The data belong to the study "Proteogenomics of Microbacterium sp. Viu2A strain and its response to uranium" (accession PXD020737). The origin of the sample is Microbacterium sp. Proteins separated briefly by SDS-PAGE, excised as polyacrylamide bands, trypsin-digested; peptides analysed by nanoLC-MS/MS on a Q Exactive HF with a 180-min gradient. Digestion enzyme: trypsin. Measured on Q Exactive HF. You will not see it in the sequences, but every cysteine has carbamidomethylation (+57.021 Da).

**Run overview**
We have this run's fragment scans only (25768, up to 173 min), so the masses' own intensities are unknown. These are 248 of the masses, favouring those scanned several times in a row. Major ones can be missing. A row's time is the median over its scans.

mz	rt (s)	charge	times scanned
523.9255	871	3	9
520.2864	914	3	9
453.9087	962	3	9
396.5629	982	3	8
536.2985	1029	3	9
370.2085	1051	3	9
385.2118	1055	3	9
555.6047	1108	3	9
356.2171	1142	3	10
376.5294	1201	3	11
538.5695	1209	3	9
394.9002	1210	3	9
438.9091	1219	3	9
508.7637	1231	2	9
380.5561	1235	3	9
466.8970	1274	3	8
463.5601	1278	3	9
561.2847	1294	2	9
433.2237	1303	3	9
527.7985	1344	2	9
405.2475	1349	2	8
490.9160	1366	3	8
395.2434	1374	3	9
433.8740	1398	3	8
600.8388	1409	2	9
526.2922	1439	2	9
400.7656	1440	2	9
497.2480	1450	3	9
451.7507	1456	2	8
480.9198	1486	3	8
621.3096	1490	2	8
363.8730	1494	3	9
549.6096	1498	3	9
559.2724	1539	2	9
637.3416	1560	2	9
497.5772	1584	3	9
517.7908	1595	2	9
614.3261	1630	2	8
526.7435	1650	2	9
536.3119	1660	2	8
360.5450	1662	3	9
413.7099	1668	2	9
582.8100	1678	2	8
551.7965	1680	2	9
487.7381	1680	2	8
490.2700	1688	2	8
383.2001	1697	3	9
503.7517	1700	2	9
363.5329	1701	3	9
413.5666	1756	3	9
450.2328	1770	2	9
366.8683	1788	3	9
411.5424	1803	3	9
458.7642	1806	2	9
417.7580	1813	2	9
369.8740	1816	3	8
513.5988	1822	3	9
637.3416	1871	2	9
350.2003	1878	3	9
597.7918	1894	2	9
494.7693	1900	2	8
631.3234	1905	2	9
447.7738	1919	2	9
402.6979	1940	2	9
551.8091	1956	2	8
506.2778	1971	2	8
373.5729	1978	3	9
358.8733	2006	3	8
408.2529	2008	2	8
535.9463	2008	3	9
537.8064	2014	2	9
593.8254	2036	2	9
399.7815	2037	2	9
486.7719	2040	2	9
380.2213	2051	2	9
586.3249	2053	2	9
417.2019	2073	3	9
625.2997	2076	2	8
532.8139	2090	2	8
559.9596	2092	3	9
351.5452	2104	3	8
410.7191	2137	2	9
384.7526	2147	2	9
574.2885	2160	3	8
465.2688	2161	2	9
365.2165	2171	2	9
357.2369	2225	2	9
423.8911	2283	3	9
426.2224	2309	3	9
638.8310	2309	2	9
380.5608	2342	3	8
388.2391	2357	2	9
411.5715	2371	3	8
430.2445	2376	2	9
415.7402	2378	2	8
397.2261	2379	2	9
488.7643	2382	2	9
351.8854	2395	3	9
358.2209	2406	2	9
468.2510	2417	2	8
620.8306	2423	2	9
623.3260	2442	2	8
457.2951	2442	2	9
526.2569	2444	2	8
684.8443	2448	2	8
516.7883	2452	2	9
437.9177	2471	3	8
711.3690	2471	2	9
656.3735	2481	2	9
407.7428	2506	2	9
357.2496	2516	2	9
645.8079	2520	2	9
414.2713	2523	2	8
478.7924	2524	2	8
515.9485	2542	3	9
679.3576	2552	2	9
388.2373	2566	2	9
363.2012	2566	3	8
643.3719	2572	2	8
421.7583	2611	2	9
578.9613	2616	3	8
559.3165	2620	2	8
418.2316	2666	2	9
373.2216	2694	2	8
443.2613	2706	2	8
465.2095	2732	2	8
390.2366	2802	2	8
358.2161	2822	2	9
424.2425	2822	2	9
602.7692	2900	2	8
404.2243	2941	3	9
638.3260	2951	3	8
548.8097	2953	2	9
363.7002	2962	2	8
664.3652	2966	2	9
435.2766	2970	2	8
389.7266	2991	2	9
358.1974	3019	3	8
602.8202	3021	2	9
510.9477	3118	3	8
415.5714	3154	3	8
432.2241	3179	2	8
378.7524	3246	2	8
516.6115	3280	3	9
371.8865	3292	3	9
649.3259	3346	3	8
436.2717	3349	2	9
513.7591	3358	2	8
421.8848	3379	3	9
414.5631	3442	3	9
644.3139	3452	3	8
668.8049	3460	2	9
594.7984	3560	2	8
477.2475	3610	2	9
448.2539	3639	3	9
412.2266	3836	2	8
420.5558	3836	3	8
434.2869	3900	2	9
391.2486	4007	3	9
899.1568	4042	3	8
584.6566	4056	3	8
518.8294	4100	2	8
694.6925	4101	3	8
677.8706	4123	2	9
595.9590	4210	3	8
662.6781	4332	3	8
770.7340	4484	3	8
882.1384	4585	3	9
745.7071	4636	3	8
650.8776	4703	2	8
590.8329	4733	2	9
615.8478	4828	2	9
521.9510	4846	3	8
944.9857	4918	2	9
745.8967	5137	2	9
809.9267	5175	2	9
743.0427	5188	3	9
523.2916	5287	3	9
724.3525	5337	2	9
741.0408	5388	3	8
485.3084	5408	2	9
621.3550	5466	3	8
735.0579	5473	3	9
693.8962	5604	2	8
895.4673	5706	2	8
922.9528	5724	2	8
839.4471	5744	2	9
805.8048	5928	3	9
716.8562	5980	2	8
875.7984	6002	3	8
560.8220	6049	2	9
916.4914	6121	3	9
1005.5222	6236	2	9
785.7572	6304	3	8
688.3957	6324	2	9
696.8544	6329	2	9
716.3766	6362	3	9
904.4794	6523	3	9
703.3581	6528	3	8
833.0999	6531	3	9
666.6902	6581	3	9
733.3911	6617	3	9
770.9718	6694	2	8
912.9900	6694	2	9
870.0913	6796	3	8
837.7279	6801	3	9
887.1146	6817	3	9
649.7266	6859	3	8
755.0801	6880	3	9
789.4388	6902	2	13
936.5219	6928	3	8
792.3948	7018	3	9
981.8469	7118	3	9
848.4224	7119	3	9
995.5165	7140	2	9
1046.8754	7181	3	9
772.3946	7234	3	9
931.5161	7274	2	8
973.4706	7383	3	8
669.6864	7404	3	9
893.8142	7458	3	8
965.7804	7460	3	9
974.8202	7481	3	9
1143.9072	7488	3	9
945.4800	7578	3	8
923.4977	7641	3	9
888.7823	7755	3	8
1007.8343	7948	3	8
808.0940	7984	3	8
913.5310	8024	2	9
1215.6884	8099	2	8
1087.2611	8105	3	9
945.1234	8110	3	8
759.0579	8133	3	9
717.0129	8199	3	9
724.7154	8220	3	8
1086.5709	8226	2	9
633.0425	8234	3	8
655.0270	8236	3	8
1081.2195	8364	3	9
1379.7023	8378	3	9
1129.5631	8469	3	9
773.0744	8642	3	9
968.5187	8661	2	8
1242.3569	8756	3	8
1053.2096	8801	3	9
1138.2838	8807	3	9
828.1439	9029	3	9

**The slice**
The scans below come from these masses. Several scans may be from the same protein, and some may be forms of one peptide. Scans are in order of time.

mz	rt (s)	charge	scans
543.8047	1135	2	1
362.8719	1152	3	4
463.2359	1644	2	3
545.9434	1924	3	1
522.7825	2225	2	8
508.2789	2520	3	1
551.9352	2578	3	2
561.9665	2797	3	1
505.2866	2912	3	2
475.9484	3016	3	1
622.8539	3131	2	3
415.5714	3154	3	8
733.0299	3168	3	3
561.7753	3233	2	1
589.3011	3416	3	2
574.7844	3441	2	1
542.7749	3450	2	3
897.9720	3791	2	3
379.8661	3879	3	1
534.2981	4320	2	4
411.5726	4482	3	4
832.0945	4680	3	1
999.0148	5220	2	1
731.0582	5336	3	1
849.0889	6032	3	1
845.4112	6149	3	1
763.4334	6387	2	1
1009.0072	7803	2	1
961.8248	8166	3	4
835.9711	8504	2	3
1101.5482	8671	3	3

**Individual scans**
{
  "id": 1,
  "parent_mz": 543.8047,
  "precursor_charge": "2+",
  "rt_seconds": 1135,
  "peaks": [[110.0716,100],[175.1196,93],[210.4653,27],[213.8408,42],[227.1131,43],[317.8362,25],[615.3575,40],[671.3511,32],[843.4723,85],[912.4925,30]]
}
Labelled peaks: {"175.1196": "y1 +R", "615.3575": "y5", "843.4723": "y7 +VE", "671.3511": "b6", "912.4925": "b8 +IQ", "227.1131": "b2-NH3"}
Best match: SRVEQAIQR
Estimated confidence: 0.99
Alternative assignments: n/a

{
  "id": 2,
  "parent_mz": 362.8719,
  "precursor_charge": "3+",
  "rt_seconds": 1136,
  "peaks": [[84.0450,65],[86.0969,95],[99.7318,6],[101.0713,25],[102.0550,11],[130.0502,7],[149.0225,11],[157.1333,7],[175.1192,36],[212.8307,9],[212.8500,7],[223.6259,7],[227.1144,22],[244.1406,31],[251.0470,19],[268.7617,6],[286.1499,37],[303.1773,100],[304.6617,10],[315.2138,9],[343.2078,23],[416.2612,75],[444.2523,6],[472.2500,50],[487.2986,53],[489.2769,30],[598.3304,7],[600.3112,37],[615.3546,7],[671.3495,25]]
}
The same neutral mass as scan 1, at another charge and at about the same time. Shared peaks include that scan's b6, y1 and y5.
Labelled peaks: {"175.1192": "y1 +R", "303.1773": "y2 +Q", "416.2612": "y3 +I", "487.2986": "y4 +A", "615.3546": "y5 +Q", "244.1406": "b2 +SR", "343.2078": "b3 +V", "472.2500": "b4 +E", "600.3112": "b5 +Q", "671.3495": "b6 +A", "286.1499": "y2-NH3", "598.3304": "y5-NH3", "227.1144": "b2-NH3", "315.2138": "a3", "84.0450": "immonium E-H2O", "86.0969": "immonium L/I", "101.0713": "immonium Q", "102.0550": "immonium E"}
Best match: SRVEQAIQR
Estimated confidence: 0.99
Alternative assignments: n/a

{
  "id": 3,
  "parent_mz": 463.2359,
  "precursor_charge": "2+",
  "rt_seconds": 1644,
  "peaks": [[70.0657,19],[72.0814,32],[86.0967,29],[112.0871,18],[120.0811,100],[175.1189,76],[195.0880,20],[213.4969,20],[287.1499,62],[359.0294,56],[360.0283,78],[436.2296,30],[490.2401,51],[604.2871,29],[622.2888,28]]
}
Labelled peaks: {"175.1189": "y1 +R", "436.2296": "y3 +NF", "622.2888": "y5 +AD", "490.2401": "b4", "604.2871": "b5 +N", "287.1499": "b2-NH3", "112.0871": "immonium R-NH3", "120.0811": "immonium F"}
Best match: FRADNFR
Estimated confidence: 0.99
Alternative assignments: n/a

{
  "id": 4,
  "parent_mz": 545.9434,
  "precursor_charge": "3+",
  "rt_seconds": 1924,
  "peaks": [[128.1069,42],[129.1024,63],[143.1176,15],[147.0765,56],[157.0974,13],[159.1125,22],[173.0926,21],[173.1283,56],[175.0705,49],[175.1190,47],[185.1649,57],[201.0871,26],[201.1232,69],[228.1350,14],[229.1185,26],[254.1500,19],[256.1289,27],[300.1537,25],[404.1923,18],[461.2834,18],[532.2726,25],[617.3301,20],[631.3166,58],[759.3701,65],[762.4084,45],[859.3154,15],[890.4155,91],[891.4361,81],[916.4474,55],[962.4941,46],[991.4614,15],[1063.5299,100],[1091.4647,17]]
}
Labelled peaks: {"461.2834": "y4", "762.4084": "y7 +DSV", "891.4361": "y8 +E", "962.4941": "y9 +A", "1063.5299": "y10 +T", "532.2726": "y10++", "617.3301": "y12++ +AV", "175.0705": "b2 +SS", "129.1024": "y1-H2O", "256.1289": "b3-H2O", "147.0765": "a2", "300.1537": "int(VEA)"}
Best match: SSVEAVTAEDSVSARK
Estimated confidence: 0.90
Alternative assignments: n/a
Likely also present: VTMQNLNDR/2 at m/z 545.77, with y1 175.1190, b2 201.1232, y5 631.3166, y6 759.3701, y7 890.4155, y8 991.4614

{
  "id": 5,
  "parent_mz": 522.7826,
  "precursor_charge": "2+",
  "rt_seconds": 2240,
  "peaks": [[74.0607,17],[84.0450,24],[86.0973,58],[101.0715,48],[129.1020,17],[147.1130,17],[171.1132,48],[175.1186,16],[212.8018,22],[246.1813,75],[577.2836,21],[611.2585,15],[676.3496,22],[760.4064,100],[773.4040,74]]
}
Labelled peaks: {"147.1130": "y1 +K", "246.1813": "y2 +V", "577.2836": "y5 +TDD", "676.3496": "y6 +V", "773.4040": "y7 +P", "171.1132": "b2 +LG", "129.1020": "y1-H2O", "74.0607": "immonium T", "86.0973": "immonium L/I"}
Best match: LGTPVTDDVK
Estimated confidence: 0.99
Alternative assignments: n/a

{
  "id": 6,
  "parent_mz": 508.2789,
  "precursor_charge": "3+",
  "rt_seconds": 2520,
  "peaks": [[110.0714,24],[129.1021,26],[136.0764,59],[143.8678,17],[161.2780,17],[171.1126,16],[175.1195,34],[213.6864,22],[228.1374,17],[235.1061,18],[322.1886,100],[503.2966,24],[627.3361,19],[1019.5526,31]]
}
Labelled peaks: {"175.1195": "y1 +R", "503.2966": "y4 +NIT", "1019.5526": "y9", "627.3361": "y11++ +AY", "171.1126": "b2 +LG", "228.1374": "int(NI)", "136.0764": "immonium Y"}
Best match: LGVAYSTAKENITR
Estimated confidence: 0.90
Alternative assignments: n/a

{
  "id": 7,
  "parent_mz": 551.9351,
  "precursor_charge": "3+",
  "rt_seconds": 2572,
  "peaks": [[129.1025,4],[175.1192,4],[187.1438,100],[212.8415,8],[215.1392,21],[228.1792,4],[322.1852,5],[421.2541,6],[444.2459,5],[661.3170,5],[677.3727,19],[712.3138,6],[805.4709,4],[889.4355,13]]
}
Labelled peaks: {"175.1192": "y1 +R", "322.1852": "y2 +F", "421.2541": "y3 +V", "677.3727": "y6 +GAQ", "805.4709": "y7 +K", "215.1392": "b2 +TL", "187.1438": "a2"}
Best match: TLQDEM[+15.9949]DKGAQVFR
Estimated confidence: 0.90
Alternative assignments: n/a

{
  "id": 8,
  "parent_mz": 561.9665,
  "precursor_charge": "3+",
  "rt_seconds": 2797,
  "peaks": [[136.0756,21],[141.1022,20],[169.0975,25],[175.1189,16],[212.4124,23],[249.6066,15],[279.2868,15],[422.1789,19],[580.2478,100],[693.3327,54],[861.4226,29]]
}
Labelled peaks: {"175.1189": "y1 +R", "422.1789": "y3 +SC", "580.2478": "y5 +SA", "693.3327": "y6 +L", "861.4226": "y8 +PA", "141.1022": "int(PA-CO)", "169.0975": "int(PA)"}
Best match: IVHTTGITPALSASCR
Estimated confidence: 0.90
Alternative assignments: n/a

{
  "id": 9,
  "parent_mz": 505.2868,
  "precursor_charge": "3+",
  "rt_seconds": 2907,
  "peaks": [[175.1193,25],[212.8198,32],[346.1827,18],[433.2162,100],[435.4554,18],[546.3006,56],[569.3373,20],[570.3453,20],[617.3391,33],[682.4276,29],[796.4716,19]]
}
Labelled peaks: {"175.1193": "y1 +R", "346.1827": "y3 +GN", "433.2162": "y4 +S", "546.3006": "y5 +I", "617.3391": "y6 +A", "569.3373": "b5", "682.4276": "b6 +L", "796.4716": "b7 +N"}
Best match: VRDVVLNTAISGNR
Estimated confidence: 0.99
Alternative assignments: n/a

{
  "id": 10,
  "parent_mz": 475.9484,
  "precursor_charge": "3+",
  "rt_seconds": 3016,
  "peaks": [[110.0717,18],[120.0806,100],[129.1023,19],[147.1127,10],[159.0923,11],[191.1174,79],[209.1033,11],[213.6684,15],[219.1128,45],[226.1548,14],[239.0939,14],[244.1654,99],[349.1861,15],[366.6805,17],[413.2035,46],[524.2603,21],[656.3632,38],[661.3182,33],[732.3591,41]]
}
Labelled peaks: {"147.1127": "y1 +K", "244.1654": "y2 +P", "656.3632": "y6", "129.1023": "b2++ +KK", "226.1548": "y2-H2O", "413.2035": "int(PSLD)"}
Best match: KKSLAELPSLDPK
Estimated confidence: 0.90
Alternative assignments: n/a

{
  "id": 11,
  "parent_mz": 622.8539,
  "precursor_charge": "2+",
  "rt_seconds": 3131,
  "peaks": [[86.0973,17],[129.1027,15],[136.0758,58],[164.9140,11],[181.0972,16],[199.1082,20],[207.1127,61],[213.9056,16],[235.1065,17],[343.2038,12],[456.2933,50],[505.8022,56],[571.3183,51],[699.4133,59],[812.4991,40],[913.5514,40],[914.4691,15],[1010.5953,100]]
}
Labelled peaks: {"343.2038": "y3 +APR", "456.2933": "y4 +L", "571.3183": "y5 +D", "699.4133": "y6 +K", "812.4991": "y7 +I", "913.5514": "y8 +T", "1010.5953": "y9 +P", "505.8022": "y9++", "235.1065": "b2 +YA", "207.1127": "a2", "181.0972": "int(PT-H2O)", "199.1082": "int(PT)", "86.0973": "immonium L/I", "136.0758": "immonium Y"}
Best match: YAPTIKDLAPR
Estimated confidence: 0.99
Alternative assignments: n/a

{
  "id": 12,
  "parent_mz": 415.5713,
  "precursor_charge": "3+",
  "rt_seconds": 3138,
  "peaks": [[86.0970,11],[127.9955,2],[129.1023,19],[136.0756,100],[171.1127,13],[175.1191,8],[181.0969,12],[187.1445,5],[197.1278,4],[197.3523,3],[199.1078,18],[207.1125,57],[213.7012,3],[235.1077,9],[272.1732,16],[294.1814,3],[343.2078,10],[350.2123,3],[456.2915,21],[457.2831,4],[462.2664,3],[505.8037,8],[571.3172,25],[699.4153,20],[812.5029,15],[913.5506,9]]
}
Same neutral mass as scan 11, at another charge and at about the same time. The peaks in common include scan 11's b2, y3, y4, y5, y6, y7, y8 and y9++.
Labelled peaks: {"175.1191": "y1 +R", "272.1732": "y2 +P", "343.2078": "y3 +A", "456.2915": "y4 +L", "571.3172": "y5 +D", "699.4153": "y6 +K", "350.2123": "y6++", "812.5029": "y7 +I", "913.5506": "y8 +T", "457.2831": "y8++", "505.8037": "y9++ +P", "235.1077": "b2 +YA", "207.1125": "a2", "171.1127": "int(PT-CO)", "181.0969": "int(PT-H2O)", "199.1078": "int(PT)", "86.0970": "immonium L/I", "136.0756": "immonium Y"}
Best match: YAPTIKDLAPR
Estimated confidence: 0.99
Alternative assignments: n/a

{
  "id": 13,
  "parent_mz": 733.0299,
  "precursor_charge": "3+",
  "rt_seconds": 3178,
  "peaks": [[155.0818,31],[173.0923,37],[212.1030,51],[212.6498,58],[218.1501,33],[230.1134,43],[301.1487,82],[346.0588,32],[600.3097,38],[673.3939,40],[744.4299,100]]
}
Labelled peaks: {"218.1501": "y2 +AK", "673.3939": "y7", "744.4299": "y8 +A", "173.0923": "b2 +AT", "230.1134": "b3 +G", "301.1487": "b4 +A", "155.0818": "b2-H2O", "212.1030": "b3-H2O"}
Best match: ATGALTDEHQAETQAAADVVAK
Estimated confidence: 0.90
Alternative assignments: n/a

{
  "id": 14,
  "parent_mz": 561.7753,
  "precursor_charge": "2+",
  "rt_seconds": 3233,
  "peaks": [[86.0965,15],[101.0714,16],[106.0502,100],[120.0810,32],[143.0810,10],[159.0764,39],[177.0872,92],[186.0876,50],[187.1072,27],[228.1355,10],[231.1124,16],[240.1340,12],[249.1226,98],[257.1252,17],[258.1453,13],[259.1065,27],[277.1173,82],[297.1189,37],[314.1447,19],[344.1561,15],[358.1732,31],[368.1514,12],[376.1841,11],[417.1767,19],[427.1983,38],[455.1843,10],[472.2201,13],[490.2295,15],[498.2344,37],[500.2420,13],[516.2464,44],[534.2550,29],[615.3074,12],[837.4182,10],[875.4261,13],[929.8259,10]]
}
Labelled peaks: {"106.0502": "y1 +S", "177.0872": "y2 +A", "490.2295": "y6", "277.1173": "b2 +EF", "376.1841": "b3 +V", "534.2550": "b5 +SA", "875.4261": "b9", "159.0764": "y2-H2O", "344.1561": "y5-H2O", "472.2201": "y6-H2O", "259.1065": "b2-H2O", "358.1732": "b3-H2O", "516.2464": "b5-H2O", "615.3074": "b6-H2O", "249.1226": "a2", "143.0810": "int(AA)", "186.0876": "int(QG)", "187.1072": "int(VS)", "228.1355": "int(VQ)", "240.1340": "int(VSA-H2O)", "257.1252": "int(GGAA)", "258.1453": "int(VSA)", "314.1447": "int(QGGA)", "101.0714": "immonium Q", "120.0810": "immonium F"}
Best match: EFVSAVQGGAAS
Estimated confidence: 0.99
Alternative assignments: n/a

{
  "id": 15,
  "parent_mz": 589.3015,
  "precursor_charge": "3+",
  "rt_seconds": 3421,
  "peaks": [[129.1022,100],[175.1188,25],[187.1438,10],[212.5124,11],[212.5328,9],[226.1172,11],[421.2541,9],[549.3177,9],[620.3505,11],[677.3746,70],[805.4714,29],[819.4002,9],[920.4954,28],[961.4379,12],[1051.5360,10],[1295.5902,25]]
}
Relative to scan 7, this peptide measures about 112.10 Da heavier. Recurring here: scan 7's y1, y3, y6 and y7.
Labelled peaks: {"175.1188": "y1 +R", "421.2541": "y3 +VF", "549.3177": "y4 +Q", "620.3505": "y5 +A", "677.3746": "y6 +G", "805.4714": "y7 +K", "920.4954": "y8 +D", "1051.5360": "y9 +M", "1295.5902": "y11 +DE", "819.4002": "y14++ +TLQ", "961.4379": "b8"}
Best match: KTLQDEMDKGAQVFR
Estimated confidence: 0.99
Alternative assignments: n/a

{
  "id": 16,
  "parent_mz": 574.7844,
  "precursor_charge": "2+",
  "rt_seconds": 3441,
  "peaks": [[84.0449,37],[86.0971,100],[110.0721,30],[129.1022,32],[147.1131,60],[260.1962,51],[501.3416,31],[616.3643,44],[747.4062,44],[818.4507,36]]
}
Labelled peaks: {"147.1131": "y1 +K", "260.1962": "y2 +I", "501.3416": "y4 +QL", "616.3643": "y5 +D", "747.4062": "y6 +M", "818.4507": "y7 +A", "129.1022": "y1-H2O", "84.0449": "immonium Q-NH3", "86.0971": "immonium L/I"}
Best match: QSDAMDQLIK
Estimated confidence: 0.99
Alternative assignments: n/a

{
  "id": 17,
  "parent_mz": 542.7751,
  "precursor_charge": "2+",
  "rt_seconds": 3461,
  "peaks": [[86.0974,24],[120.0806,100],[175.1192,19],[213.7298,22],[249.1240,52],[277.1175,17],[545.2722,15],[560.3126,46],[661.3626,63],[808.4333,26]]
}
Labelled peaks: {"175.1192": "y1 +R", "560.3126": "y6", "661.3626": "y7 +T", "808.4333": "y8 +F", "277.1175": "b2 +EF", "249.1240": "a2", "120.0806": "immonium F"}
Best match: EFFTGSVAAR
Estimated confidence: 0.90
Alternative assignments: n/a

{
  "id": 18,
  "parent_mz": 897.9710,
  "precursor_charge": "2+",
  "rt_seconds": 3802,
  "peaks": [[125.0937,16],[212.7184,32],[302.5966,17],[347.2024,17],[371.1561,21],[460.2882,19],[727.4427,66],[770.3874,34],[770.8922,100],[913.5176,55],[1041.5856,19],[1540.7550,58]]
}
Labelled peaks: {"347.2024": "y3 +ATR", "460.2882": "y4 +L", "727.4427": "y7 +PAV", "770.3874": "y15++", "371.1561": "int(PGTD)"}
Best match: AAIPGTDEQGQPAVLATR
Estimated confidence: 0.60
Alternative assignments: another sequence or form, probability 0.40

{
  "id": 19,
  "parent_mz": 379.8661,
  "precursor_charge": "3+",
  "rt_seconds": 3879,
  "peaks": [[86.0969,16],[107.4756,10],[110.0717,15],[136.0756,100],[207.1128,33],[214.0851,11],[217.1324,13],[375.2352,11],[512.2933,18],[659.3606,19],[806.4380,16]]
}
Labelled peaks: {"375.2352": "y3 +SLR", "512.2933": "y4 +H", "659.3606": "y5 +F", "806.4380": "y6 +F", "207.1128": "a2", "86.0969": "immonium L/I", "110.0717": "immonium H", "136.0756": "immonium Y"}
Best match: YAPFFHSLR
Estimated confidence: 0.99
Alternative assignments: n/a

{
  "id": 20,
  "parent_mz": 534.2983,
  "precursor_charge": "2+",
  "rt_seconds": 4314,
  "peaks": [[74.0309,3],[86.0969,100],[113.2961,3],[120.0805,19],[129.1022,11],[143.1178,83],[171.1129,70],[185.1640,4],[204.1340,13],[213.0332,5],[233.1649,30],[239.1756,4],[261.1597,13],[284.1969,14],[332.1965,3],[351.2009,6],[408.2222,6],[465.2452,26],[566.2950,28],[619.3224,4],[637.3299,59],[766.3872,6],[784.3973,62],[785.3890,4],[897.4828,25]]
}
Labelled peaks: {"204.1340": "y2 +GK", "351.2009": "y3 +F", "408.2222": "y4 +G", "465.2452": "y5 +G", "566.2950": "y6 +T", "637.3299": "y7 +A", "784.3973": "y8 +F", "897.4828": "y9 +I", "171.1129": "b2 +AV", "284.1969": "b3 +I", "129.1022": "y1-H2O", "619.3224": "y7-H2O", "766.3872": "y8-H2O", "143.1178": "a2", "233.1649": "int(IF-CO)", "261.1597": "int(IF)", "332.1965": "int(IFA)", "86.0969": "immonium L/I", "120.0805": "immonium F"}
Best match: AVIFATGGFGK
Estimated confidence: 0.99
Alternative assignments: n/a

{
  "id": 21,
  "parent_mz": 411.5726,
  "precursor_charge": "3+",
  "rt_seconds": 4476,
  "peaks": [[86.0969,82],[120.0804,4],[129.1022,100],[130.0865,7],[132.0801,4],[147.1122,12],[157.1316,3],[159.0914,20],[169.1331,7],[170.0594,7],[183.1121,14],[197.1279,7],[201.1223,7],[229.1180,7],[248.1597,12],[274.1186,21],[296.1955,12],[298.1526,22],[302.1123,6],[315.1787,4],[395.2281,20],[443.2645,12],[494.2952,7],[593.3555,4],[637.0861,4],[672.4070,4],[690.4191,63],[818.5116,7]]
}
Labelled peaks: {"147.1122": "y1 +K", "248.1597": "y2 +T", "395.2281": "y3 +F", "494.2952": "y4 +V", "690.4191": "y6 +PV", "818.5116": "y7 +K", "229.1180": "b2 +LD", "129.1022": "y1-H2O", "130.0865": "y1-NH3", "672.4070": "y6-H2O", "201.1223": "a2", "169.1331": "int(PV-CO)", "197.1279": "int(PV)", "274.1186": "int(DW-CO)", "296.1955": "int(PVV)", "302.1123": "int(DW)", "315.1787": "int(WK)", "443.2645": "int(PVVF)", "86.0969": "immonium L/I", "120.0804": "immonium F", "159.0914": "immonium W"}
Best match: LDWKPVVFTK
Estimated confidence: 0.99
Alternative assignments: n/a

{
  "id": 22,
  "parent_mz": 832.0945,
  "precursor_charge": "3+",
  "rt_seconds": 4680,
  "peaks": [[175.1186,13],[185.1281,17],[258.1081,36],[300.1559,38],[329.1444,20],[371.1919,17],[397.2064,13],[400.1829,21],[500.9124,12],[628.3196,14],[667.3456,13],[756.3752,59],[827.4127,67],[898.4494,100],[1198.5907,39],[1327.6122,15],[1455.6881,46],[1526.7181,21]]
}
Labelled peaks: {"175.1186": "y1 +R", "628.3196": "y6", "756.3752": "y8 +GA", "827.4127": "y9 +A", "898.4494": "y10 +A", "1198.5907": "y13 +SNV", "1455.6881": "y16 +GAE", "1526.7181": "y17 +A", "185.1281": "b2 +LA", "300.1559": "b3 +D", "371.1919": "b4 +A", "667.3456": "b8-H2O", "258.1081": "int(ADA)", "329.1444": "int(ADAA)"}
Best match: LADAAAATIGLAGAESNVAAGAASTGHR
Estimated confidence: 0.90
Alternative assignments: n/a

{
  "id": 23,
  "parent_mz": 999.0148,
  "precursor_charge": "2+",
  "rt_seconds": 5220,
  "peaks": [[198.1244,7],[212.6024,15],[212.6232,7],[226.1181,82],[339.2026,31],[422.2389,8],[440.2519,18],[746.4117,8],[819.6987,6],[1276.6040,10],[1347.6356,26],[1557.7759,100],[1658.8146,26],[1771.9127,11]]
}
Labelled peaks: {"746.4117": "y6", "1276.6040": "y11", "1347.6356": "y12 +A", "1557.7759": "y14 +PI", "1658.8146": "y15 +T", "1771.9127": "y16 +I", "226.1181": "b2 +PQ", "339.2026": "b3 +I", "440.2519": "b4 +T", "422.2389": "b4-H2O", "198.1244": "a2"}
Best match: PQITPIADTAQDLELSER
Estimated confidence: 0.90
Alternative assignments: n/a

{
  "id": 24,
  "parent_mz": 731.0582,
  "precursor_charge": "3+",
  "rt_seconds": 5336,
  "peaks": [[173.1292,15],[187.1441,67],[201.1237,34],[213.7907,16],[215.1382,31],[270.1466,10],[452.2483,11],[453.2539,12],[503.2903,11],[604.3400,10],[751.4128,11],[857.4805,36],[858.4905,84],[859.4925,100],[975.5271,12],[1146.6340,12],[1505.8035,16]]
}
Labelled peaks: {"503.2903": "y4", "604.3400": "y5 +T", "751.4128": "y6 +F", "1505.8035": "y13", "215.1382": "b2 +TI", "187.1441": "a2", "270.1466": "int(ATP)"}
Best match: TIADIATPDDKTVVFTLSQR
Estimated confidence: 0.90
Alternative assignments: n/a

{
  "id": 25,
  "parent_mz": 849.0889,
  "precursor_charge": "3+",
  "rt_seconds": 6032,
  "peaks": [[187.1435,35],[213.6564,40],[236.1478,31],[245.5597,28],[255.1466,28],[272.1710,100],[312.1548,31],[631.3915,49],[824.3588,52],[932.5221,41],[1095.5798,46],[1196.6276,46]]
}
Labelled peaks: {"272.1710": "y2 +PR", "631.3915": "y5 +FLV", "932.5221": "y8 +SDV", "1095.5798": "y9 +Y", "1196.6276": "y10 +T", "824.3588": "b7", "255.1466": "y2-NH3"}
Best match: M[+15.9949]KFSGEQPTVDLTYSDVFLVPR
Estimated confidence: 0.90
Alternative assignments: n/a

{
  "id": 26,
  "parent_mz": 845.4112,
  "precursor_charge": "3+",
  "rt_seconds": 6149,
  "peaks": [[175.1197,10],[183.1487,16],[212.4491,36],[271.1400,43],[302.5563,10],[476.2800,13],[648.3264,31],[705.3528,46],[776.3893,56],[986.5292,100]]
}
Labelled peaks: {"175.1197": "y1 +R", "476.2800": "y4 +LST", "648.3264": "y6 +GD", "705.3528": "y7 +G", "776.3893": "y8 +A", "986.5292": "y10 +PL", "271.1400": "b3 +AAQ"}
Best match: AAQVWEYVEQGTDAPLAGGDLSTR
Estimated confidence: 0.90
Alternative assignments: n/a

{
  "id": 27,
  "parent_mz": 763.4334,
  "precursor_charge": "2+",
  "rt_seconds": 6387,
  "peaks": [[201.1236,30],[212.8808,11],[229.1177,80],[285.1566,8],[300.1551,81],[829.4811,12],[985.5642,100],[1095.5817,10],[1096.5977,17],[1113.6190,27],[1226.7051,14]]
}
Labelled peaks: {"829.4811": "y7", "985.5642": "y9 +GV", "1113.6190": "y10 +Q", "1226.7051": "y11 +L", "229.1177": "b2 +DL", "300.1551": "b3 +A", "1096.5977": "y10-NH3", "201.1236": "a2", "285.1566": "int(QGV)"}
Best match: DLALQGVDVVLVER
Estimated confidence: 0.90
Alternative assignments: n/a

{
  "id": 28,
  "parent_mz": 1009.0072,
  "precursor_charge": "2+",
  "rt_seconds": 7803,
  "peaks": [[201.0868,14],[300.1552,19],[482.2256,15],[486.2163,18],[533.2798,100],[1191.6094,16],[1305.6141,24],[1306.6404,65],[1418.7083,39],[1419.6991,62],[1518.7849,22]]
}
Labelled peaks: {"533.2798": "y4", "1305.6141": "y11", "1418.7083": "y12 +I", "201.0868": "b2 +EA", "482.2256": "b5-H2O", "300.1552": "int(AID)"}
Best match: EAIDAVIDLENMGLPFNR
Estimated confidence: 0.60
Alternative assignments: another sequence or form, probability 0.40

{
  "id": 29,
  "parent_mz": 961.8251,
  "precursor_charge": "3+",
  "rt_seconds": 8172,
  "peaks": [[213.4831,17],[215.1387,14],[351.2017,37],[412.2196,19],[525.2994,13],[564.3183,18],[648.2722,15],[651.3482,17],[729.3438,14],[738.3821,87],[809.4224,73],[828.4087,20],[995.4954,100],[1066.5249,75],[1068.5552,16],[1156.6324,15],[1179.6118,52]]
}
Labelled peaks: {"351.2017": "y3 +GFK", "564.3183": "y6 +GGV", "651.3482": "y7 +S", "738.3821": "y8 +S", "809.4224": "y9 +A", "995.4954": "y10 +W", "1066.5249": "y11 +A", "1179.6118": "y12 +I", "648.2722": "b6-NH3", "215.1387": "int(TI)", "412.2196": "int(PSGAV)"}
Best match: STFNNTIVSITDPSGAVIAWASSGGVGFK
Estimated confidence: 0.90
Alternative assignments: n/a

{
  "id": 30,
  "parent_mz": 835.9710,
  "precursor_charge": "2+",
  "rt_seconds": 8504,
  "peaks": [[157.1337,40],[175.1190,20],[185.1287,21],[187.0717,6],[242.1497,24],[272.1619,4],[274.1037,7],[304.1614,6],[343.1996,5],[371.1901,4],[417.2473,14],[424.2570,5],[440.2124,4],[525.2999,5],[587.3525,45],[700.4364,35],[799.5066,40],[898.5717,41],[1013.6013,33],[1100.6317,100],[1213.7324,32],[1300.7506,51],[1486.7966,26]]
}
Labelled peaks: {"175.1190": "y1 +R", "304.1614": "y2 +E", "417.2473": "y3 +I", "587.3525": "y5 +GL", "700.4364": "y6 +L", "799.5066": "y7 +V", "898.5717": "y8 +V", "1013.6013": "y9 +D", "1100.6317": "y10 +S", "1300.7506": "y12 +SL", "1486.7966": "y14 +GE", "185.1287": "b2 +AL", "242.1497": "b3 +G", "371.1901": "b4 +E", "440.2124": "b5-H2O", "157.1337": "a2", "343.1996": "a4", "187.0717": "int(GE)", "274.1037": "int(GES)"}
Best match: ALGESLSDVVLGLIER
Estimated confidence: 0.99
Alternative assignments: n/a

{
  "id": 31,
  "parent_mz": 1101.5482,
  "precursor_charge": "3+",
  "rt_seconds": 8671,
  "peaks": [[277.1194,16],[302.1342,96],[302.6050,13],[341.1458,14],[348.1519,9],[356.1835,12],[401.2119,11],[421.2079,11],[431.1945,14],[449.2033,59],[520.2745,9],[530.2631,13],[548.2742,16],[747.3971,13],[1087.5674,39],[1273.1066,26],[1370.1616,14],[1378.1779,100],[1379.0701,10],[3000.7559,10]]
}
Labelled peaks: {"1087.5674": "y9", "1273.1066": "y23++", "1378.1779": "y25++ +PL", "302.1342": "b3 +TAE", "449.2033": "b4 +F", "548.2742": "b5 +V", "431.1945": "b4-H2O", "530.2631": "b5-H2O", "421.2079": "a4", "520.2745": "a5", "277.1194": "int(EF)", "341.1458": "int(PEN)"}
Best match: TAEFVPLPENPAAFVSGMLEDLRNNQGTER
Estimated confidence: 0.60
Alternative assignments: another sequence or form, probability 0.40

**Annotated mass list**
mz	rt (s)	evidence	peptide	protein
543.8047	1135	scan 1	SRVEQAIQR	trpA
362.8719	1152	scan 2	SRVEQAIQR	trpA
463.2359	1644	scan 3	FRADNFR	Iron siderophore-binding protein (A0A4Y4B727)
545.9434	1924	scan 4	SSVEAVTAEDSVSARK	ABC transporter substrate-binding protein (A0AAJ5VBA7)
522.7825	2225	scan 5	LGTPVTDDVK	S9 family peptidase (A0AAJ5SJN0)
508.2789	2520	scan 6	LGVAYSTAKENITR	Response regulator (A0AAJ6ASL8)
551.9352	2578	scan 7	TLQDEM[+15.9949]DKGAQVFR	sdhA
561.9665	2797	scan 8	IVHTTGITPALSASCR	Sugar kinase (A0AAJ5SFG2)
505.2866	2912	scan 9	VRDVVLNTAISGNR	SGNH/GDSL hydrolase family protein (A0AAD3WZN1)
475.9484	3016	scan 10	KKSLAELPSLDPK	Glycerol-3-phosphate dehydrogenase/oxidase (A0AAD3X6D5)
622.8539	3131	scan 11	YAPTIKDLAPR	sdhA
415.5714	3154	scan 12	YAPTIKDLAPR	sdhA
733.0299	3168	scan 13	ATGALTDEHQAETQAAADVVAK	Pyruvate dehydrogenase E1 component alpha subunit (A0A4Y4B2K8)
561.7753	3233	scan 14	EFVSAVQGGAAS	yijH
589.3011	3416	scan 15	KTLQDEMDKGAQVFR	sdhA
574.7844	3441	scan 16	QSDAMDQLIK	Iron siderophore-binding protein (A0A4Y4B727)
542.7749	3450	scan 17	EFFTGSVAAR	Universal stress protein (A0ACD4B7J3)
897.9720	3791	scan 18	AAIPGTDEQGQPAVLATR (uncertain)	Dipeptidase (A0ACD4B9U6), if the peptide is right
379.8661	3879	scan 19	YAPFFHSLR	hemL
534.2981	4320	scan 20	AVIFATGGFGK	sdhA
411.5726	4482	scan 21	LDWKPVVFTK	sdhA
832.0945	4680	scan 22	LADAAAATIGLAGAESNVAAGAASTGHR	Sugar kinase (A0AAJ5SFG2)
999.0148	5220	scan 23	PQITPIADTAQDLELSER	Pyruvate dehydrogenase E1 component alpha subunit (A0A4Y4B2K8)
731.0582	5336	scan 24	TIADIATPDDKTVVFTLSQR	ABC transporter substrate-binding protein (A0AAJ5VBA7)
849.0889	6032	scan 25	M[+15.9949]KFSGEQPTVDLTYSDVFLVPR	guaB1
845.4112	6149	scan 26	AAQVWEYVEQGTDAPLAGGDLSTR	Glycerol-3-phosphate dehydrogenase/oxidase (A0AAD3X6D5)
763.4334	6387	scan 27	DLALQGVDVVLVER	Glycerol-3-phosphate dehydrogenase/oxidase (A0AAD3X6D5)
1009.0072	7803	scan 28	EAIDAVIDLENMGLPFNR (uncertain)	sdhA, if the peptide is right
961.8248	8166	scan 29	STFNNTIVSITDPSGAVIAWASSGGVGFK	rpsK
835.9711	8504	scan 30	ALGESLSDVVLGLIER	Glycerol-3-phosphate dehydrogenase/oxidase (A0AAD3X6D5)
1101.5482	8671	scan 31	TAEFVPLPENPAAFVSGMLEDLRNNQGTER (uncertain)	sdhA, if the peptide is right

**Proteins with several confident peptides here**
- Scans 3 and 16: 2 peptides of Iron siderophore-binding protein (MLI01_24830, A0A4Y4B727, Microbacterium maritypicum). These scans cover residues 171-180 and 205-211 of its 318 residues.
- Scans 4 and 24: 2 peptides of ABC transporter substrate-binding protein (PWF71_17410, A0AAJ5VBA7, Microbacterium maritypicum). These scans cover residues 120-135 and 140-159 of its 498 residues.
- Scans 7, 11, 12, 15, 20 and 21: 5 peptides of Succinate dehydrogenase flavoprotein subunit (sdhA, A0A4Y4B7Z2, Microbacterium maritypicum). These scans cover residues 211-221, 290-300, 469-483 and 584-593 of its 608 residues. Scans 28 and 31 may belong here too.
- Scans 8 and 22: 2 peptides of Sugar kinase (PWF71_12175, A0AAJ5SFG2, Microbacterium maritypicum). These scans cover residues 29-56 and 134-149 of its 305 residues.
- Scans 10, 26, 27 and 30: 4 peptides of Glycerol-3-phosphate dehydrogenase/oxidase (F6W70_07620, A0AAD3X6D5, Microbacterium maritypicum). These scans cover residues 40-53, 166-178, 403-418 and 468-491 of its 569 residues.
- Scans 13 and 23: 2 peptides of Pyruvate dehydrogenase E1 component alpha subunit (MLI01_08530, A0A4Y4B2K8, Microbacterium maritypicum). These scans cover residues 3-20 and 303-324 of its 373 residues.